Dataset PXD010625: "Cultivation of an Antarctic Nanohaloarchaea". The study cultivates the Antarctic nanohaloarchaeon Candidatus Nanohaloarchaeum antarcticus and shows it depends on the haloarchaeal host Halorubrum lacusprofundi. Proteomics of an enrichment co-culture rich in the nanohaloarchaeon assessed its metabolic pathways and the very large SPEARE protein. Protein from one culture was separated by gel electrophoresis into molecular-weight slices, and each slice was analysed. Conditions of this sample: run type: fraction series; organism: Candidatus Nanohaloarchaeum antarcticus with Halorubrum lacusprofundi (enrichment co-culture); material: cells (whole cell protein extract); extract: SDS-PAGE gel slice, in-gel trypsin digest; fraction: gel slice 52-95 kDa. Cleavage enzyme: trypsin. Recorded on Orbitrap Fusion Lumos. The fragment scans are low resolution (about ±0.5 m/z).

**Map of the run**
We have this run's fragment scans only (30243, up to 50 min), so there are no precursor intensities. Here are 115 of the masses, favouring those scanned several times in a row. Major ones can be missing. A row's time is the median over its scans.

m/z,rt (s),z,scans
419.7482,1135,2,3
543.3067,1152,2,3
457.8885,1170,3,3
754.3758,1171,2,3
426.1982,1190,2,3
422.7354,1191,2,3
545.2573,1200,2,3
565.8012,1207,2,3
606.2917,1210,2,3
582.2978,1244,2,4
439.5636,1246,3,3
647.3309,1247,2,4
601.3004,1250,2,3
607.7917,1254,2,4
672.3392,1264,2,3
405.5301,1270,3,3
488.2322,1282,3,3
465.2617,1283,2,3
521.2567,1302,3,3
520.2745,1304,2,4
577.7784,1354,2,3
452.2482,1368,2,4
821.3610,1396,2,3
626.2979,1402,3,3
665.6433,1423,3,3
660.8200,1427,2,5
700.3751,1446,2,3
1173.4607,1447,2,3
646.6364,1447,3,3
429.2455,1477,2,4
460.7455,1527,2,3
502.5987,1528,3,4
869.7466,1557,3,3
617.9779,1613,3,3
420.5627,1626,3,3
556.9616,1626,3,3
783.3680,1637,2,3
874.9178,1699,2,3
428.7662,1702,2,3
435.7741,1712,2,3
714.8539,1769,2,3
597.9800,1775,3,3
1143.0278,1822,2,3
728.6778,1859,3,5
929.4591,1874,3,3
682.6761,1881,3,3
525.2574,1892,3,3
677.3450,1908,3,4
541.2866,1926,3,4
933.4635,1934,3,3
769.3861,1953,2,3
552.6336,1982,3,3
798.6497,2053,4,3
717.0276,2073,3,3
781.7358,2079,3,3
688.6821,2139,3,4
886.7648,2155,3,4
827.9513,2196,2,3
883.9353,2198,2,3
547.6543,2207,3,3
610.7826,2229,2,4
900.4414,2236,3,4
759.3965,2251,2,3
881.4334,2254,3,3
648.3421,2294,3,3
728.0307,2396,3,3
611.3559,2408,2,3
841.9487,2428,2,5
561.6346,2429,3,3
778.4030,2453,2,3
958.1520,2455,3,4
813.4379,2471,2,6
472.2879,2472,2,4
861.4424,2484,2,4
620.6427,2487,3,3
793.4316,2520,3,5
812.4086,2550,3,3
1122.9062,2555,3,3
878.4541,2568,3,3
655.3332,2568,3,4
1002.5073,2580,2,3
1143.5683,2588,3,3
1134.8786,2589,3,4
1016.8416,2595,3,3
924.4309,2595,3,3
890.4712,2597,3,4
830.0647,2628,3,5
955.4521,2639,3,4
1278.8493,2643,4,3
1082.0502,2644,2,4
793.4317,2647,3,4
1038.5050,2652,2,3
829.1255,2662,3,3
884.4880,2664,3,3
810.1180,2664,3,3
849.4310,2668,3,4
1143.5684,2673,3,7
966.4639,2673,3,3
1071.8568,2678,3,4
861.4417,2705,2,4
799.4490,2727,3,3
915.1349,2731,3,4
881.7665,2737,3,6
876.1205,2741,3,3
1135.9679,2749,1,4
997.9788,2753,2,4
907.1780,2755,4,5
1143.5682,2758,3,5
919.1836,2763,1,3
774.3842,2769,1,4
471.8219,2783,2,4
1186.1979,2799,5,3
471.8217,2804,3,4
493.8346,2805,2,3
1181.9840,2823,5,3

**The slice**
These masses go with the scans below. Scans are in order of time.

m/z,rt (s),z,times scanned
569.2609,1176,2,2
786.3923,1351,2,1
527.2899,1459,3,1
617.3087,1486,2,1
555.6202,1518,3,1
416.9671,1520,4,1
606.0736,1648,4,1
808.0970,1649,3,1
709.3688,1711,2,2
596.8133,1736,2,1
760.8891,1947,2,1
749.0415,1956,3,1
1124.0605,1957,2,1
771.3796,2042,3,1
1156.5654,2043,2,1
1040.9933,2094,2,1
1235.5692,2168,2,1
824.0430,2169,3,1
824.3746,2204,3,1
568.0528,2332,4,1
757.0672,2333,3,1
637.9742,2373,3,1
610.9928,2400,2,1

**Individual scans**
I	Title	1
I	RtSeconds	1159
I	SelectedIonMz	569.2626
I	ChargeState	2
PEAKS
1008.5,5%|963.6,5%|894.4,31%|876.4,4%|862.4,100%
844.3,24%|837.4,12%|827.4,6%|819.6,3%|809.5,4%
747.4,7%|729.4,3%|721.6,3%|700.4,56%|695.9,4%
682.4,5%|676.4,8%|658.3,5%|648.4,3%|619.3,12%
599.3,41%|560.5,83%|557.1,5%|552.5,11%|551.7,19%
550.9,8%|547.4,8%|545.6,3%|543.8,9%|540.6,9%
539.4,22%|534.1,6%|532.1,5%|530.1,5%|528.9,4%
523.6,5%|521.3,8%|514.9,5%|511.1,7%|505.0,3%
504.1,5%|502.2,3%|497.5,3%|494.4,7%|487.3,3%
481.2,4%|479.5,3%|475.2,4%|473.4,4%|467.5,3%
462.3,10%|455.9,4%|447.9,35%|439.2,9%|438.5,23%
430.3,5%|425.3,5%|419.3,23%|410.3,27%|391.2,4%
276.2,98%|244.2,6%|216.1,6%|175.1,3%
Ion assignments: y1+ 175.1, y2+ 276.2, y3+ 391.2, y4+ 462.3, y5+ 599.3, y6+ 700.4, y7+ 837.4, y7++ 419.3, y8+ 894.4, y8++ 447.9, b2+ 244.2, b5+ 539.4, b6+ 676.4, b7+ 747.4, b8+ 862.4, b9+ 963.6, y6-H2O+ 682.4, y8-H2O+ 876.4, b5-H2O+ 521.3, b6-H2O+ 658.3, b7-H2O+ 729.4, b8-H2O+ 844.3, a2+ 216.1, a4+ or y7-H2O++ 410.3, parent-H2O++ 560.5
Peptide matches:
- GWGHTHADTR (prob. 99%)

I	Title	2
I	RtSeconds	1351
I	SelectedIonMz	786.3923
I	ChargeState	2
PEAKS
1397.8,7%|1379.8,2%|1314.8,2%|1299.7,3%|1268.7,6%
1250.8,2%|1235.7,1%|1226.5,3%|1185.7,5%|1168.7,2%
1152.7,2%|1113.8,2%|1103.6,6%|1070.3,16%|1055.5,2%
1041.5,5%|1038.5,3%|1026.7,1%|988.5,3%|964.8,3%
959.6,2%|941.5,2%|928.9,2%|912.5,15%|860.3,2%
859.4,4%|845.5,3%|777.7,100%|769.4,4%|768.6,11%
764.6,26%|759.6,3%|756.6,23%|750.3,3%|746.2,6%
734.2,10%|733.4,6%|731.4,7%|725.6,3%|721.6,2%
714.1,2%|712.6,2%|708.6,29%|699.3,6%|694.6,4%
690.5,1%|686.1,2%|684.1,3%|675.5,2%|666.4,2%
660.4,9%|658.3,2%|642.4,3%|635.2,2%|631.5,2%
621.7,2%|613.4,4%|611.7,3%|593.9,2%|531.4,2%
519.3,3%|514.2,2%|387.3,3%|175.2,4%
Ion assignments: y1+ 175.2, y4+ 531.4, y5+ 660.4, y8+ 959.6, y10+ 1185.7, y11+ 1314.8, b3+ 387.3, b5+ 613.4, b8+ 912.5, b9+ 1041.5, b11+ 1268.7, b12+ 1397.8, y5-H2O+ 642.4, y8-H2O+ 941.5, y10-NH3+ 1168.7, b6-H2O+ 666.4, b12-H2O+ 1379.8, parent-H2O++ 777.7
Peptide matches:
- TREPEALDEARER (prob. 99%)

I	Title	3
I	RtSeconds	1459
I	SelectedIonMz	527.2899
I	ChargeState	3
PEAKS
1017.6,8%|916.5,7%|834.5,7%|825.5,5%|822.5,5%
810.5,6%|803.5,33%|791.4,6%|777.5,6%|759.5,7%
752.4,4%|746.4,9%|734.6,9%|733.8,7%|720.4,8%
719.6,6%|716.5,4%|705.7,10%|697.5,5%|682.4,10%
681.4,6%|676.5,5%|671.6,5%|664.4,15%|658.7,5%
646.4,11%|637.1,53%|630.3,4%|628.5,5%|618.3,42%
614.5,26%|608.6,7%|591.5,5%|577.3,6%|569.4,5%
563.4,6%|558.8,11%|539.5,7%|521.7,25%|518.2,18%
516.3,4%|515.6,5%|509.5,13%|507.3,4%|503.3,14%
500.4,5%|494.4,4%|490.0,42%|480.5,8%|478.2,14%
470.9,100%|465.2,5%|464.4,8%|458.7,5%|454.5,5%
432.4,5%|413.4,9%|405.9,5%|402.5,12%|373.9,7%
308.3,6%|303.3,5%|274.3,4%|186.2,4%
Ion assignments: y3+ 303.3, y4+ 432.4, y5+ 503.3, y6+ 618.3, y7+ 746.4, y8+ 803.5, y8++ 402.5, y9+ 916.5, y9++ 458.7, y10+ 1017.6, y10++ 509.5, y11++ 558.8, y12++ 608.6, y13++ 637.1, y14++ 705.7, y14+++ 470.9, y15++ 733.8, y15+++ 490.0, b3+ 308.3, b5+ 464.4, b6+ 563.4, b7+ 664.4, b8+ 777.5, b9+ 834.5, b11++ 539.5, b7-H2O+ 646.4, b8-H2O+ 759.5, parent-H2O+++ 521.7
Peptide matches:
- LGHGVVTIGKDAEGAR (prob. 99%)

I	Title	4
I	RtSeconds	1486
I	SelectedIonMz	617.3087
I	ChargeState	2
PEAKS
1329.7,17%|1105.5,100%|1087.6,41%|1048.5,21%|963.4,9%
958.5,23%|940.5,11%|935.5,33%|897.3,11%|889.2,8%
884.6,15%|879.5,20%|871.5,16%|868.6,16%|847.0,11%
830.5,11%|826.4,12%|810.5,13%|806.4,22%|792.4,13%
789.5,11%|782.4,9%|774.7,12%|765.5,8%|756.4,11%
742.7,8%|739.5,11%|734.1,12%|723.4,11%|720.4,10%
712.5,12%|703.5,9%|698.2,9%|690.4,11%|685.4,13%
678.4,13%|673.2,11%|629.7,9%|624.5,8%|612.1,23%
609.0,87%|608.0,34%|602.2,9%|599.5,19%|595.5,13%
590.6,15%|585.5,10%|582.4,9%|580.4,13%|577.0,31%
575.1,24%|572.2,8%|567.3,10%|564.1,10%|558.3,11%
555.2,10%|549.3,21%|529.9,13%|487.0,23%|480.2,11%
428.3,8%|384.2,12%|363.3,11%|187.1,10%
Ion assignments: y3+ 363.3, y4+ 549.3, y5+ 678.4, y6+ 806.4, y7+ 935.5, y8+ 1048.5, y9+ 1105.5, b4+ 428.3, b6+ 685.4, b7+ 871.5, b8+ 958.5, b9+ 1087.6, b8-H2O+ 940.5, parent-H2O++ 608.0
Peptide matches:
- KGIEQEWSEK (prob. 99%)

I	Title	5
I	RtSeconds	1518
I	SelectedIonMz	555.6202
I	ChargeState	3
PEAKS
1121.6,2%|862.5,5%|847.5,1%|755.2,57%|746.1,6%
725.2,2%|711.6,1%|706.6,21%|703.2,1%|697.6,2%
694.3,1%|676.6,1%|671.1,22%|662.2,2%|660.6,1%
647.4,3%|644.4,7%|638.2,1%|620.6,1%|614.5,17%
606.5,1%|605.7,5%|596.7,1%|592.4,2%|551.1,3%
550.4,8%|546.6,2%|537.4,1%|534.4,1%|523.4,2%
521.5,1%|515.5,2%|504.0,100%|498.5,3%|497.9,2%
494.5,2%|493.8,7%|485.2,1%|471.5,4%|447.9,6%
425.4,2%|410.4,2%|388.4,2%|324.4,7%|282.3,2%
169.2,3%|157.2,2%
Ion assignments: y6+ 647.4, y6++ 324.4, y8++ 425.4, y9++ 493.8, y10++ 550.4, y11++ 614.5, y12++ 671.1, y13++ 706.6, y13+++ 471.5, y14++ 755.2, y14+++ 504.0
Peptide matches:
- GVPAIQLHSDSGDRGR (prob. 99%)

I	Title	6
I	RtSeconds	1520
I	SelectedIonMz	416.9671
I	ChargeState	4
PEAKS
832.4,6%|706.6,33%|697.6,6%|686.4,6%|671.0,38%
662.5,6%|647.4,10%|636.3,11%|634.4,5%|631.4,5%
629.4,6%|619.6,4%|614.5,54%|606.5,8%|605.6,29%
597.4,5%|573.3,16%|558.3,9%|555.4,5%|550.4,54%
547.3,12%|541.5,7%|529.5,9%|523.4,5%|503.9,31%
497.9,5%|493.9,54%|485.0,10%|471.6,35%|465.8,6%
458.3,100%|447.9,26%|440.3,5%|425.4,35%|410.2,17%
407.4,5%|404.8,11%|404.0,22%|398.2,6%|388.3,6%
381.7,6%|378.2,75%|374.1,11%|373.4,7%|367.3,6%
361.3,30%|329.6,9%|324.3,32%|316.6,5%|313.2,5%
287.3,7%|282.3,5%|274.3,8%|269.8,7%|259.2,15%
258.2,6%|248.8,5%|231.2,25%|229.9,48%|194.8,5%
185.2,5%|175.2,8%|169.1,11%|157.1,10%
Same neutral mass as scan 5, at another charge and at about the same time. The peaks in common include scan 5's y8++, y9++, y10++, y11++, y12++, y13++, y13+++ and y14+++.
Ion assignments: y1+ 175.2, y3+ 388.3, y6+ 647.4, y6++ 324.3, y8++ 425.4, y9++ 493.9, y9+++ 329.6, y10++ 550.4, y11++ 614.5, y12++ 671.0, y12+++ 447.9, y13++ 706.6, y13+++ 471.6, y14+++ 503.9, b2+ 157.1, y6-H2O+ 629.4, y11+++ or a5+ 410.2
Peptide matches:
- GVPAIQLHSDSGDRGR (prob. 99%)

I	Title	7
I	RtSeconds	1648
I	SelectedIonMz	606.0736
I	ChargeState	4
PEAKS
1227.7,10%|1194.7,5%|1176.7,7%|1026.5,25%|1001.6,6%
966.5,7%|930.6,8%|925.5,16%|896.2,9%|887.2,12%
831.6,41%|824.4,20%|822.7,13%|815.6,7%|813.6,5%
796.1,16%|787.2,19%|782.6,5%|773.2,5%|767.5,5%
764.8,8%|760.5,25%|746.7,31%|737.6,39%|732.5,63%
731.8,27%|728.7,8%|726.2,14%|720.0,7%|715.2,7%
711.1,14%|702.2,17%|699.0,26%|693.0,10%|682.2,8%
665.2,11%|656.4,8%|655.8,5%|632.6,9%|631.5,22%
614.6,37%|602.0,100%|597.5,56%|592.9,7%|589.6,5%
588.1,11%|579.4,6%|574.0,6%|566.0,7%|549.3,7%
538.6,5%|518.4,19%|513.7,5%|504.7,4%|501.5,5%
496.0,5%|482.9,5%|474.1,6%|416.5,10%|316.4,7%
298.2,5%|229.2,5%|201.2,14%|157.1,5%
Ion assignments: y4+ 518.4, y5+ 631.5, y5++ 316.4, y6+ 760.5, y7+ 831.6, y7++ 416.5, y8+ 930.6, y9+ 1001.6, y10++ 566.0, y11+ 1227.7, y11++ 614.6, y12++ 665.2, y18+++ 699.0, b2+ 229.2, b10+ 1194.7, b12++ 711.1, b13++ 746.7, b14++ 796.1, b16++ 896.2, y7-H2O+ 813.6, b10-H2O+ 1176.7, b12-H2O++ 702.2, b13-H2O++ 737.6, b14-H2O++ 787.2, b15-H2O++ 822.7, b16-H2O++ 887.2, a2+ 201.2, parent-H2O++++ 602.0, y5+ 13C 632.6
Peptide matches:
- EVVEERLHTTPEAVAELNTRK (prob. 99%)

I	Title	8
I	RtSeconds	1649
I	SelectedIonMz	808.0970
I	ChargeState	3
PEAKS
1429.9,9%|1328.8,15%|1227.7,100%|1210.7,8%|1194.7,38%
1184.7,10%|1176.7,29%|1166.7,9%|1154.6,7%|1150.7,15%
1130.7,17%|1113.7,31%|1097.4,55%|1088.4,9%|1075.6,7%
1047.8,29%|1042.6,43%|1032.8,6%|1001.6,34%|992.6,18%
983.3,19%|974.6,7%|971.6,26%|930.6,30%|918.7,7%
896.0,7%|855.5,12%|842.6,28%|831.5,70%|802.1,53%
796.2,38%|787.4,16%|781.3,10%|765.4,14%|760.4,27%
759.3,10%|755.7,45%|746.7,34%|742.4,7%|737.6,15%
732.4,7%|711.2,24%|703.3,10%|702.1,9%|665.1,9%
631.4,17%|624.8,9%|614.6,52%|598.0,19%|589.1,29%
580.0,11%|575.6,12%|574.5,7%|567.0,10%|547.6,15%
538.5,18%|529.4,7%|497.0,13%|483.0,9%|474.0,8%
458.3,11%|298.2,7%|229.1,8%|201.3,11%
Ion assignments: y5+ 631.4, y6+ 760.4, y7+ 831.5, y8+ 930.6, y9+ 1001.6, y10+ 1130.7, y11+ 1227.7, y11++ 614.6, y12+ 1328.8, y12++ 665.1, y13+ 1429.9, y16++ 918.7, y17++ 983.3, y18++ 1047.8, y19++ 1097.4, b2+ 229.1, b6+ 742.4, b7+ 855.5, b8+ 992.6, b8++ 497.0, b9++ 547.6, b10+ 1194.7, b10++ 598.0, b12++ 711.2, b13++ 746.7, b14++ 796.2, b16++ 896.0, y10-NH3+ 1113.7, y11-NH3+ 1210.7, b9-H2O+ 1075.6, b10-H2O+ 1176.7, b10-H2O++ 589.1, b12-H2O++ 702.1, b13-H2O++ 737.6, a2+ 201.3, parent-H2O+++ 802.1
Peptide matches:
- EVVEERLHTTPEAVAELNTRK isolated at M+1 (prob. 99%)

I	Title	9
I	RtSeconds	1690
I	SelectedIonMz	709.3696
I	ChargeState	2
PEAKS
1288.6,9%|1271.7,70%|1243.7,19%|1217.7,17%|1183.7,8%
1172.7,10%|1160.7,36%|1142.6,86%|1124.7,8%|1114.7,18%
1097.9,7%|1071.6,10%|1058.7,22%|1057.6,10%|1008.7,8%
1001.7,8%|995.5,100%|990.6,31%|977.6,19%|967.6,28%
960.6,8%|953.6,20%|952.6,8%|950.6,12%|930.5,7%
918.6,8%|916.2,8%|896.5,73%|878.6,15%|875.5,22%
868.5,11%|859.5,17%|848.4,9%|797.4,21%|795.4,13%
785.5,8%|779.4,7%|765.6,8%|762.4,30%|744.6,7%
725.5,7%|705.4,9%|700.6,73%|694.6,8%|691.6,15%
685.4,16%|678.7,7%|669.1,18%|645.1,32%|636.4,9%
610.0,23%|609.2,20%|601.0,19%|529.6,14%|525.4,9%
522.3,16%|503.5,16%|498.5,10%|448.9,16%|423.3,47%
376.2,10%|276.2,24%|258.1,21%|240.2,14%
Ion assignments: y2+ 276.2, y3+ 423.3, y4+ 522.3, y8++ 503.5, y10+ 1217.7, y11+ 1288.6, y11++ 645.1, b7+ 797.4, b8+ 896.5, b8++ 448.9, b9+ 995.5, b9++ 498.5, b10+ 1142.6, b11+ 1271.7, y2-H2O+ 258.1, b7-H2O+ 779.4, b8-H2O+ 878.6, b9-H2O+ 977.6, b10-H2O+ 1124.7, a8+ 868.5, a10+ 1114.7, parent-H2O++ 700.6
Peptide matches:
- EAPDREVVVFEK (prob. 95%)

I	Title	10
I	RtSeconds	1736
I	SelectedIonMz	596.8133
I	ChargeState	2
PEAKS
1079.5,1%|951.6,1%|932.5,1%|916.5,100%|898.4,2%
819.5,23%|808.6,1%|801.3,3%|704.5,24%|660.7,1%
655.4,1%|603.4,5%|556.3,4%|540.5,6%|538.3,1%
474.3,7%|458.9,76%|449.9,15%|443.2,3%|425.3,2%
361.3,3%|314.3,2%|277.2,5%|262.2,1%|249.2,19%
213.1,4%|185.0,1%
Ion assignments: y2+ 262.2, y3+ 361.3, y4+ 474.3, y5+ 603.4, y6+ 704.5, y7+ 819.5, y8+ 916.5, y8++ 458.9, y9++ 540.5, b2+ 277.2, y7-H2O+ 801.3, y8-H2O+ 898.4, y8-H2O++ 449.9, a2+ 249.2
Peptide matches:
- LYPDTEIVSR (prob. 99%)

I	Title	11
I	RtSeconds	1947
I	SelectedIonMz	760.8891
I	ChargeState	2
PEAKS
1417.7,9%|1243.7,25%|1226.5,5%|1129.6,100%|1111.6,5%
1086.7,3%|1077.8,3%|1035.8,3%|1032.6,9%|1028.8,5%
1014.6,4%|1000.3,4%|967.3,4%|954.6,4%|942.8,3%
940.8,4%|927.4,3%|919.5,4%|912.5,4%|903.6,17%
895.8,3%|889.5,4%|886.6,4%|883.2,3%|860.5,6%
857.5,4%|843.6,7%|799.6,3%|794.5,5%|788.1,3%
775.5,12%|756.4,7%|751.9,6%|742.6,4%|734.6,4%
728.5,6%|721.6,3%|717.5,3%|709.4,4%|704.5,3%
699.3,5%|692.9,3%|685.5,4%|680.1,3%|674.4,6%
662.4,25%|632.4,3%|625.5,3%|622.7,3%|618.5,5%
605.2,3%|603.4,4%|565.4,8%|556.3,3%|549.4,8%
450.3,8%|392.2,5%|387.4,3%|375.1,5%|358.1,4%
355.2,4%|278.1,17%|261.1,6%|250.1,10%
Ion assignments: y4+ 450.3, y5+ 549.4, y6+ 662.4, y7+ 775.5, y8+ 903.6, y9+ 1032.6, y10+ 1129.6, y10++ 565.4, y11+ 1243.7, b2+ 278.1, b3+ 392.2, y8-NH3+ 886.6, y9-H2O+ 1014.6, y10-H2O+ 1111.6, b2-NH3+ 261.1, b3-NH3+ 375.1, b8-H2O+ 954.6, a2+ 250.1, parent-H2O++ 751.9
Peptide matches:
- NYNPEQILVTSSR (prob. 99%)

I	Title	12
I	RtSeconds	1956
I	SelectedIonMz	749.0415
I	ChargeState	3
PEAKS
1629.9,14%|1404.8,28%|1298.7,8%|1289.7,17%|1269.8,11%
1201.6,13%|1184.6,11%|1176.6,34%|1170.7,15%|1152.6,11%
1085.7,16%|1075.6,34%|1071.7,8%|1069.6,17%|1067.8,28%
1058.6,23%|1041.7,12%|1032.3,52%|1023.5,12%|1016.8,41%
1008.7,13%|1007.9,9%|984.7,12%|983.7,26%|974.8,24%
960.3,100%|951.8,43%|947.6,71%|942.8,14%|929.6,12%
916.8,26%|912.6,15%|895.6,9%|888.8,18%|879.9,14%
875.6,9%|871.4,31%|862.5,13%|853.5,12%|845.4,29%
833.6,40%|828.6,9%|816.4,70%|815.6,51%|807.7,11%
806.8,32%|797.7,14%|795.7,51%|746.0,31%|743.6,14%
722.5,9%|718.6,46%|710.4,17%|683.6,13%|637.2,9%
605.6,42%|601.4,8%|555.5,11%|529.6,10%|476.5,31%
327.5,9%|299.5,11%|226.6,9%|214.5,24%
Ion assignments: y4+ 476.5, y5+ 605.6, y6+ 718.6, y7+ 833.6, y8+ 947.6, y9+ 1075.6, y10+ 1176.6, y11+ 1289.7, y12+ 1404.8, y14+ 1629.9, y14++ 815.6, y16++ 960.3, y17++ 1016.8, b3+ 214.5, b4+ 327.5, b10+ 1069.6, b11+ 1170.7, b12+ 1298.7, y9-NH3+ 1058.6, y14-H2O++ 806.8, y17-H2O++ 1007.9
Peptide matches:
- GGVIC[Carbamidomethyl]EPKDLTQNDLESLTR (prob. 99%)

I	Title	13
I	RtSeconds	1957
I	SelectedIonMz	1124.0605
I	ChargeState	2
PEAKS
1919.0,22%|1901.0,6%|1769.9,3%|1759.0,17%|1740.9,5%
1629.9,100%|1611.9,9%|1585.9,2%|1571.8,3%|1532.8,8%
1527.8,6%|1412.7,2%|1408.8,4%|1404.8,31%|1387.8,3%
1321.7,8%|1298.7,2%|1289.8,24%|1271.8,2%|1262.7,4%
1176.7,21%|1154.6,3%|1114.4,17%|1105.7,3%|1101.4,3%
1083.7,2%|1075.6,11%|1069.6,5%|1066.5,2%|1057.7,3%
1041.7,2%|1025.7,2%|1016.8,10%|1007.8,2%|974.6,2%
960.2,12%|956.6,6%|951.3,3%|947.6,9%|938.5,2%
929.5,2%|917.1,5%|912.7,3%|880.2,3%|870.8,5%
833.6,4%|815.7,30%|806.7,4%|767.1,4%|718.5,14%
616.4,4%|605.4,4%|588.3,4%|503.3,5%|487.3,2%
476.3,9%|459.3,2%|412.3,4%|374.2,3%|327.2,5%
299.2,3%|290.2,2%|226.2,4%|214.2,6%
Ion assignments: y4+ 476.3, y5+ 605.4, y6+ 718.5, y7+ 833.6, y8+ 947.6, y9+ 1075.6, y10+ 1176.7, y11+ 1289.8, y12+ 1404.8, y13+ 1532.8, y13++ 767.1, y14+ 1629.9, y14++ 815.7, y15+ 1759.0, y15++ 880.2, y16+ 1919.0, y16++ 960.2, y17++ 1016.8, b3+ 214.2, b4+ 327.2, b5+ 487.3, b6+ 616.4, b9+ 956.6, b10+ 1069.6, b12+ 1298.7, b13+ 1412.7, b14+ 1527.8, b16+ 1769.9, y8-H2O+ 929.5, y11-H2O+ 1271.8, y12-NH3+ 1387.8, y14-H2O+ 1611.9, y15-H2O+ 1740.9, y16-H2O+ 1901.0, b9-H2O+ 938.5, a4+ 299.2, a10+ 1041.7, parent-H2O++ 1114.4
Peptide matches:
- GGVIC[Carbamidomethyl]EPKDLTQNDLESLTR isolated at M+2 (prob. 99%)

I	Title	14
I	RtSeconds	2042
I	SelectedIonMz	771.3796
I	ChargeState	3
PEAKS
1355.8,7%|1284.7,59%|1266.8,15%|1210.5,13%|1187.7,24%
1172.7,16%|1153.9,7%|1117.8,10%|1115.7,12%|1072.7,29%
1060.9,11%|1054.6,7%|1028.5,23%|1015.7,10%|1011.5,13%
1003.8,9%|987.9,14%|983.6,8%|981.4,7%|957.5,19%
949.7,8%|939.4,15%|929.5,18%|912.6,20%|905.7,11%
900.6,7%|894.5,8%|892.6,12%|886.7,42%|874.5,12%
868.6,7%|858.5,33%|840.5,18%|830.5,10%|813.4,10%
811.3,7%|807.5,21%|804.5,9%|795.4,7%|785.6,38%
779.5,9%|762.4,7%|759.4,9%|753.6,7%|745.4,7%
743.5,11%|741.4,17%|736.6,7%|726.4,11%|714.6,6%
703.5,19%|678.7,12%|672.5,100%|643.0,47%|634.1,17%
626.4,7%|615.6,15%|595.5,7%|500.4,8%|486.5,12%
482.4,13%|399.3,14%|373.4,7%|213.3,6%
Ion assignments: y3+ 373.4, y4+ 486.5, y5+ 615.6, y6+ 672.5, y7+ 785.6, y8+ 886.7, y9+ 1015.7, y10+ 1072.7, y11+ 1187.7, y12+ 1284.7, y12++ 643.0, y13+ 1355.8, y13++ 678.7, b7+ 743.5, b8+ 858.5, b9+ 957.5, b10+ 1028.5, y8-H2O+ 868.6, y10-H2O+ 1054.6, y12-H2O+ 1266.8, y12-H2O++ 634.1, b7-NH3+ 726.4, b9-H2O+ 939.4, b8-H2O+ or b17-H2O++ 840.5
Peptide matches:
- VVDENGEDVAPDGETIGEIVVR (prob. 99%)

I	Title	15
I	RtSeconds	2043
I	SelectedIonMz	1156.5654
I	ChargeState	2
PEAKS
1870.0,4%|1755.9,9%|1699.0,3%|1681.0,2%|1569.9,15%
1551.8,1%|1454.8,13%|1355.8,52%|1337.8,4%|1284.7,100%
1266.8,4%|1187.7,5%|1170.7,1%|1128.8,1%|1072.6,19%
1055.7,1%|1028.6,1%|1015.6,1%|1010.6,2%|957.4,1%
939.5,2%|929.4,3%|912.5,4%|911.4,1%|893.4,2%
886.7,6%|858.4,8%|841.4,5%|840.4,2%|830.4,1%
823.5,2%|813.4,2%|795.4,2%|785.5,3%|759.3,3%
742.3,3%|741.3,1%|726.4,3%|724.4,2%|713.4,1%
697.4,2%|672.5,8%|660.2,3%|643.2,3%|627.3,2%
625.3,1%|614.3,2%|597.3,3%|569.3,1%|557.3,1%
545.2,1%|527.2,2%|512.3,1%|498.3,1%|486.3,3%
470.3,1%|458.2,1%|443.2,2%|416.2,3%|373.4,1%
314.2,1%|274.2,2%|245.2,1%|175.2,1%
The same neutral mass as scan 14, in a different charge state and at about the same time. The peaks in common include scan 14's y4+, y6+, y8+, y9+, y10+, y11+, y12+ and y13+.
Ion assignments: y1+ 175.2, y2+ 274.2, y3+ 373.4, y4+ 486.3, y6+ 672.5, y8+ 886.7, y9+ 1015.6, y10+ 1072.6, y11+ 1187.7, y12+ 1284.7, y13+ 1355.8, y14+ 1454.8, y15+ 1569.9, y16+ 1699.0, y17+ 1755.9, y18+ 1870.0, b3+ 314.2, b4+ 443.2, b5+ 557.3, b6+ 614.3, b8+ 858.4, b9+ 957.4, y12-H2O+ 1266.8, y13-H2O+ 1337.8, y15-H2O+ 1551.8, b6-NH3+ 597.3, b7-NH3+ 726.4, b8-H2O+ 840.4, b8-NH3+ 841.4, b9-H2O+ 939.5, b10-H2O+ 1010.6, a9+ 929.4
Peptide matches:
- VVDENGEDVAPDGETIGEIVVR (prob. 99%)

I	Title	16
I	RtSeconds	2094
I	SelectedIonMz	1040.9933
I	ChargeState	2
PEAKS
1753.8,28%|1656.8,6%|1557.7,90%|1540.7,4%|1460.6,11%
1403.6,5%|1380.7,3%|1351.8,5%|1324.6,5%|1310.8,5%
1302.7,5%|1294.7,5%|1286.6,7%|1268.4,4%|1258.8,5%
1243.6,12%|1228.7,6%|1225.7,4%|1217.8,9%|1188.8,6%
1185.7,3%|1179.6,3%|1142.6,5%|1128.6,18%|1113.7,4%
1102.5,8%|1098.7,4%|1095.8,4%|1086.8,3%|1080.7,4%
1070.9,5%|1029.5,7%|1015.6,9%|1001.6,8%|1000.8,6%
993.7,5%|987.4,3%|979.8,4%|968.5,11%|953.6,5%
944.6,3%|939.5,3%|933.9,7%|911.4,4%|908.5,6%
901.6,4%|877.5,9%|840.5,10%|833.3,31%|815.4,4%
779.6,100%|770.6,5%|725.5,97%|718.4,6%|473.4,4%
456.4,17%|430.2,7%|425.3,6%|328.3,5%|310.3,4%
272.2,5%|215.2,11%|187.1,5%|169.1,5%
Ion assignments: y2+ 272.2, y4+ 456.4, y7+ 725.5, y8+ 840.5, y9+ 911.4, y10+ 968.5, y11+ 1128.6, y12+ 1243.6, y13+ 1403.6, y14+ 1460.6, y15+ 1557.7, y15++ 779.6, y16+ 1656.8, y17+ 1753.8, y17++ 877.5, y18++ 933.9, b2+ 215.2, b3+ 328.3, b4+ 425.3, b9+ 953.6, b10+ 1113.7, y12-H2O+ 1225.7, y15-NH3+ 1540.7, b3-H2O+ 310.3, a2+ 187.1, a11+ 1142.6
Peptide matches:
- TLLPVPGC[Carbamidomethyl]DC[Carbamidomethyl]GADPGDALPR (prob. 99%)

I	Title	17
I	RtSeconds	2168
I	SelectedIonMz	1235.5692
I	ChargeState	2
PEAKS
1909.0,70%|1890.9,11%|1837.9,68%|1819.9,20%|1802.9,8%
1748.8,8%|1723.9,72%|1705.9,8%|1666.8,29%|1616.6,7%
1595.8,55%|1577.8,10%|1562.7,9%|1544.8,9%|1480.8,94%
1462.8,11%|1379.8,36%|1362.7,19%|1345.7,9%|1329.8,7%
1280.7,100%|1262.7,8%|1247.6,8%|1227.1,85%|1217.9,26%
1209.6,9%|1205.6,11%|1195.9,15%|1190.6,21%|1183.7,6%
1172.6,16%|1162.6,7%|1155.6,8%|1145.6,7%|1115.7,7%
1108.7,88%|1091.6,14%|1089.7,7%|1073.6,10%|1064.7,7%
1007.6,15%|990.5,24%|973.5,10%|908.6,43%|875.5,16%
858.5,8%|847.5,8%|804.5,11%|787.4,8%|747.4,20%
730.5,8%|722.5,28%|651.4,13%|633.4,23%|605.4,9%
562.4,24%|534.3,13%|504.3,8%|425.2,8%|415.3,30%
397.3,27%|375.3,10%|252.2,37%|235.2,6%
Ion assignments: y3+ 375.3, y4+ 504.3, y5+ 651.4, y6+ 722.5, y8+ 908.6, y9+ 1007.6, y10+ 1108.7, y12+ 1280.7, y13+ 1379.8, y14+ 1480.8, y15+ 1595.8, y16+ 1666.8, y17+ 1723.9, y18+ 1837.9, y19+ 1909.0, b2+ 252.2, b3+ 415.3, b4+ 562.4, b5+ 633.4, b6+ 747.4, b7+ 804.5, b8+ 875.5, b9+ 990.5, b10+ 1091.6, b11+ 1190.6, b12+ 1247.6, b13+ 1362.7, b15+ 1562.7, b17+ 1748.8, b18+ 1819.9, y11-H2O+ 1205.6, y12-H2O+ 1262.7, y14-H2O+ 1462.8, y15-H2O+ 1577.8, y17-H2O+ 1705.9, y19-H2O+ 1890.9, b2-NH3+ 235.2, b3-H2O+ 397.3, b6-NH3+ 730.5, b7-NH3+ 787.4, b8-NH3+ 858.5, b9-NH3+ 973.5, b10-H2O+ 1073.6, b11-H2O+ 1172.6, b13-NH3+ 1345.7, b15-H2O+ 1544.8, b18-NH3+ 1802.9, a4+ 534.3, a5+ 605.4, a8+ 847.5, a11+ 1162.6
Peptide matches:
- HNYFANGADTVGDTVGEAFELSR (prob. 99%)

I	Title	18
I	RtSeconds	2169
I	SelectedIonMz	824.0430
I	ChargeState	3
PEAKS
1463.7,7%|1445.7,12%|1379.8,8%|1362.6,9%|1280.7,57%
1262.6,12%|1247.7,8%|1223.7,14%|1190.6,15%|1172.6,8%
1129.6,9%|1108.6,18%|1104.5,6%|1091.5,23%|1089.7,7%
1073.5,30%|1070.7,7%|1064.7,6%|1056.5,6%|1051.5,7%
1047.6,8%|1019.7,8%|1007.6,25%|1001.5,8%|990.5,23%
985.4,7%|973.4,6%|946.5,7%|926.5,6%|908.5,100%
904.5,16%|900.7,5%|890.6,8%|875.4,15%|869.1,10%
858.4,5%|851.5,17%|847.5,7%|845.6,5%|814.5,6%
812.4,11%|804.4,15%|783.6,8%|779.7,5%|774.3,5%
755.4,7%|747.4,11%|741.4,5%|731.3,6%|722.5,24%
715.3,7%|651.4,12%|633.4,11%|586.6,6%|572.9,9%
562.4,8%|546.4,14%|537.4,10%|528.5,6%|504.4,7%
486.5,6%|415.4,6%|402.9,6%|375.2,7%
The same neutral mass as scan 17, at another charge and at about the same time. Recurring here: scan 17's y4+, y5+, y6+, y8+, y9+, y10+, y12+ and y13+.
Ion assignments: y3+ 375.2, y4+ 504.4, y5+ 651.4, y6+ 722.5, y7+ 851.5, y8+ 908.5, y9+ 1007.6, y10+ 1108.6, y11+ 1223.7, y12+ 1280.7, y13+ 1379.8, b4+ 562.4, b5+ 633.4, b6+ 747.4, b7+ 804.4, b8+ 875.4, b9+ 990.5, b10+ 1091.5, b10++ 546.4, b11+ 1190.6, b12+ 1247.7, b13+ 1362.6, b14+ 1463.7, y8-H2O+ 890.6, y12-H2O+ 1262.6, y20-H2O++ 1019.7, b8-NH3+ 858.4, b9-NH3+ 973.4, b10-H2O+ 1073.5, b10-H2O++ 537.4, b11-H2O+ 1172.6, b14-H2O+ 1445.7
Peptide matches:
- HNYFANGADTVGDTVGEAFELSR (prob. 99%)

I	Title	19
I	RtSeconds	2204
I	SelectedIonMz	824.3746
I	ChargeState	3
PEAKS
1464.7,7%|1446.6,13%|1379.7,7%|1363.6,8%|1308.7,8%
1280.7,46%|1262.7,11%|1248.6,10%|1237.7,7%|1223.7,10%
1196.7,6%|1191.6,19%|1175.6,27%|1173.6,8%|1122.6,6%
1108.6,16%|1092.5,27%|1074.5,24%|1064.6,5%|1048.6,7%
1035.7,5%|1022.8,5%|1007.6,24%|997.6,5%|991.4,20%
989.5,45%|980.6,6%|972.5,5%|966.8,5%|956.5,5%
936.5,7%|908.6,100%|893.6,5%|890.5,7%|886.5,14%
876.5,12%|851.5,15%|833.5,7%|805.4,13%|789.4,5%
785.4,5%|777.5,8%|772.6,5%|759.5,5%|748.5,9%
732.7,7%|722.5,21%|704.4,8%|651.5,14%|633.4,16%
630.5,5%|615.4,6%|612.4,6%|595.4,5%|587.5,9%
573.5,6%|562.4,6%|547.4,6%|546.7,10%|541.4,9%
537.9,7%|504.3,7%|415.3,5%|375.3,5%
Against scan 17, this peptide measures about 0.98 Da heavier. Shared peaks include that scan's y4+, y5+, y6+, y8+, y9+, y10+, y12+ and y13+.
Ion assignments: y3+ 375.3, y4+ 504.3, y5+ 651.5, y6+ 722.5, y7+ 851.5, y8+ 908.6, y9+ 1007.6, y10+ 1108.6, y11+ 1223.7, y11++ 612.4, y12+ 1280.7, y13+ 1379.7, b3+ 415.3, b4+ 562.4, b5+ 633.4, b6+ 748.5, b7+ 805.4, b8+ 876.5, b9+ 991.4, b10+ 1092.5, b10++ 546.7, b11+ 1191.6, b12+ 1248.6, b13+ 1363.6, b14+ 1464.7, y6-H2O+ 704.4, y7-H2O+ 833.5, y8-H2O+ 890.5, y9-H2O+ 989.5, y12-H2O+ 1262.7, b5-H2O+ 615.4, b10-H2O+ 1074.5, b11-H2O+ 1173.6, b11-H2O++ 587.5, b14-H2O+ 1446.6, a7+ 777.5
Peptide matches:
- HNYFAN[Deamidated]GADTVGDTVGEAFELSR (prob. 90%)

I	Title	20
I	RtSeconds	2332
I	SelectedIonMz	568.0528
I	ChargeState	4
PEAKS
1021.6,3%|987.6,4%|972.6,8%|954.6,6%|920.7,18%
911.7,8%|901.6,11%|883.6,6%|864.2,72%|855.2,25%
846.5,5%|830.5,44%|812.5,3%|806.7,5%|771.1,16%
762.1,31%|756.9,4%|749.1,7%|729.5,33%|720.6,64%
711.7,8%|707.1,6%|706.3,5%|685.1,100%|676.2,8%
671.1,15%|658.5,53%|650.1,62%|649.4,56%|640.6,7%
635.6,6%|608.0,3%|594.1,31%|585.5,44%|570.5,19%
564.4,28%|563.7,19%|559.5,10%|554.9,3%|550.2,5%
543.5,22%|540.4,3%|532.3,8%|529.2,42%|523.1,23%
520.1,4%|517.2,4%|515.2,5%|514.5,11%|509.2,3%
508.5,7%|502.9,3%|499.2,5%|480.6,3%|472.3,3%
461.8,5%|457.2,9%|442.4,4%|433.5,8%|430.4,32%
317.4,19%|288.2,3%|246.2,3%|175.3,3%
Ion assignments: y1+ 175.3, y2+ 246.2, y3+ 317.4, y4+ 430.4, y5+ 543.5, y6+ 658.5, y7+ 729.5, y8+ 830.5, y9+ 901.6, y10+ 972.6, b4+ 472.3, b9++ 529.2, b10++ 585.5, b11++ 649.4, b11+++ 433.5, b12++ 685.1, b12+++ 457.2, b13++ 720.6, b14++ 771.1, b14+++ 514.5, b16++ 864.2, b17++ 920.7, y9-H2O+ 883.6, y10-H2O+ 954.6, b14-H2O++ 762.1, b16-H2O++ 855.2, b12-H2O++ or b12-NH3++ 676.2, parent-H2O++++ 563.7
Peptide matches:
- ERADRLEADLQAATADLLAAR (prob. 99%)

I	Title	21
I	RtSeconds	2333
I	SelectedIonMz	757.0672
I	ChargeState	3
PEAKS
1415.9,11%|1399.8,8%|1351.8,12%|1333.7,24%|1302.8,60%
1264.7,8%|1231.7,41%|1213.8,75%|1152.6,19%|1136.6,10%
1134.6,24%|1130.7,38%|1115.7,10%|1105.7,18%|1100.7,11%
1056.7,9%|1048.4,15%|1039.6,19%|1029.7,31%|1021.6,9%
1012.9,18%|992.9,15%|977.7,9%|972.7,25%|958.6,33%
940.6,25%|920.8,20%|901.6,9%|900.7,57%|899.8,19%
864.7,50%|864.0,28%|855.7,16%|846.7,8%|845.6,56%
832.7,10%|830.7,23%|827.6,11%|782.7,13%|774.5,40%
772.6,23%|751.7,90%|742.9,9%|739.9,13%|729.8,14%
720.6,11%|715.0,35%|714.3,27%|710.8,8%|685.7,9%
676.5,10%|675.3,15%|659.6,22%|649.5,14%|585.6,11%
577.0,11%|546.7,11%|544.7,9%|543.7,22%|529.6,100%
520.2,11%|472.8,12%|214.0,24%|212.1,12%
Same neutral mass as scan 20, in a different charge state and at about the same time. Shared peaks include that scan's b11++, b13++, b16++, b17++, y5+, y7+, y8+ and y10+.
Ion assignments: y5+ 543.7, y7+ 729.8, y8+ 830.7, y10+ 972.7, y11+ 1100.7, y12+ 1213.8, y14+ 1399.8, y17++ 899.8, y19++ 992.9, b9+ 1056.7, b10++ 585.6, b11++ 649.5, b13++ 720.6, b16++ 864.0, b17++ 920.8, b19++ 1012.9, b20++ 1048.4, y5+ 13C 544.7
Peptide matches:
- ERADRLEADLQAATADLLAAR (prob. 99%)

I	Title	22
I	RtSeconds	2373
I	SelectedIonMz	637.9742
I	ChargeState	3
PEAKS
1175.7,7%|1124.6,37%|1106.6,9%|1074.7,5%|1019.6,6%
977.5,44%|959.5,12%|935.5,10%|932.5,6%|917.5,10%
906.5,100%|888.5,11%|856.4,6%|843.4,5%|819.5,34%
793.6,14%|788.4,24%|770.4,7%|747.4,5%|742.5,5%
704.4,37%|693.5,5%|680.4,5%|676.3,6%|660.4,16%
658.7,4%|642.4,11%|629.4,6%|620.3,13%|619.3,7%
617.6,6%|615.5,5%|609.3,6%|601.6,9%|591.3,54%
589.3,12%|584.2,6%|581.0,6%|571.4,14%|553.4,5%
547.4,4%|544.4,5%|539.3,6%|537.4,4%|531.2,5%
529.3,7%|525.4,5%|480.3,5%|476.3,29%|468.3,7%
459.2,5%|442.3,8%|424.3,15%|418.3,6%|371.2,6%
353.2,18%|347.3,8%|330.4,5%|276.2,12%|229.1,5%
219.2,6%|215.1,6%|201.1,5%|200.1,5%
Ion assignments: y2+ 276.2, y4+ 476.3, y5+ 591.3, y6+ 704.4, y7+ 819.5, y8+ 906.5, y9+ 977.5, y10+ 1124.6, b3+ 371.2, b4+ 442.3, b5+ 589.3, b6+ 660.4, b7+ 788.4, b8+ 935.5, b8++ 468.3, b10++ 547.4, y8-H2O+ 888.5, y9-H2O+ 959.5, y10-H2O+ 1106.6, b3-H2O+ 353.2, b4-H2O+ 424.3, b5-H2O+ 571.4, b6-H2O+ 642.4, b7-H2O+ 770.4, b8-H2O+ 917.5, a2+ 215.1
Peptide matches:
- ELQAFAQFASDLDAETR (prob. 99%)

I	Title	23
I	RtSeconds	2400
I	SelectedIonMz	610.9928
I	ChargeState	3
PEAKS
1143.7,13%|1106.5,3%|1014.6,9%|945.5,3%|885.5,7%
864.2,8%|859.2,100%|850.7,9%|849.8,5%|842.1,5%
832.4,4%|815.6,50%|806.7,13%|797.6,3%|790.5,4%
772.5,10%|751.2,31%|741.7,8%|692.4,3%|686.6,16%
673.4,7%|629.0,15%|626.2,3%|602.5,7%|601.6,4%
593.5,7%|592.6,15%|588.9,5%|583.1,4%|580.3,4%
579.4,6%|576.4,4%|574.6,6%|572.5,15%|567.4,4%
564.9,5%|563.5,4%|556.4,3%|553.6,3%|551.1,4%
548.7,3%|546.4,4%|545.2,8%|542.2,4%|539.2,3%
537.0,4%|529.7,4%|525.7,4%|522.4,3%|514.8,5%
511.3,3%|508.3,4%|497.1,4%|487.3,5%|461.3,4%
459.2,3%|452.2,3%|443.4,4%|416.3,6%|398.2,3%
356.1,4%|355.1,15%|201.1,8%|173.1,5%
Ion assignments: y3+ 416.3, y4+ 545.2, y5+ 673.4, y6+ 772.5, y7+ 885.5, y7++ 443.4, y8+ 1014.6, y9+ 1143.7, y9++ 572.5, y10++ 629.0, y11++ 686.6, y12++ 751.2, y13++ 815.6, y14++ 859.2, b2+ 201.1, b4+ 459.2, b8+ 945.5, b10++ 579.4, y13-H2O++ 806.7, y14-NH3++ 850.7, a2+ 173.1
Peptide matches:
- LSEEDIEEIVKEIQR isolated at M+1 (prob. 90%)

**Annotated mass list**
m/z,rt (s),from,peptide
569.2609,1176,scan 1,GWGHTHADTR
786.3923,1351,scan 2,TREPEALDEARER
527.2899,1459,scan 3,LGHGVVTIGKDAEGAR
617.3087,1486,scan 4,KGIEQEWSEK
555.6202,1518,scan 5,GVPAIQLHSDSGDRGR
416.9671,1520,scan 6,GVPAIQLHSDSGDRGR
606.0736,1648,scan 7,EVVEERLHTTPEAVAELNTRK
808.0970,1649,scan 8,EVVEERLHTTPEAVAELNTRK isolated at M+1
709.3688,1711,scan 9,EAPDREVVVFEK
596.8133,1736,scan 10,LYPDTEIVSR
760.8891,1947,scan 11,NYNPEQILVTSSR
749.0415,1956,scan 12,GGVIC[Carbamidomethyl]EPKDLTQNDLESLTR
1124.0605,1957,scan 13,GGVIC[Carbamidomethyl]EPKDLTQNDLESLTR isolated at M+2
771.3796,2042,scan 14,VVDENGEDVAPDGETIGEIVVR
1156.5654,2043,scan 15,VVDENGEDVAPDGETIGEIVVR
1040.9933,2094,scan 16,TLLPVPGC[Carbamidomethyl]DC[Carbamidomethyl]GADPGDALPR
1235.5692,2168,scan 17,HNYFANGADTVGDTVGEAFELSR
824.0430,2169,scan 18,HNYFANGADTVGDTVGEAFELSR
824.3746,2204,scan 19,HNYFAN[Deamidated]GADTVGDTVGEAFELSR
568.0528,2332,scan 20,ERADRLEADLQAATADLLAAR
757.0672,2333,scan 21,ERADRLEADLQAATADLLAAR
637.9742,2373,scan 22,ELQAFAQFASDLDAETR
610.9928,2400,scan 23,LSEEDIEEIVKEIQR isolated at M+1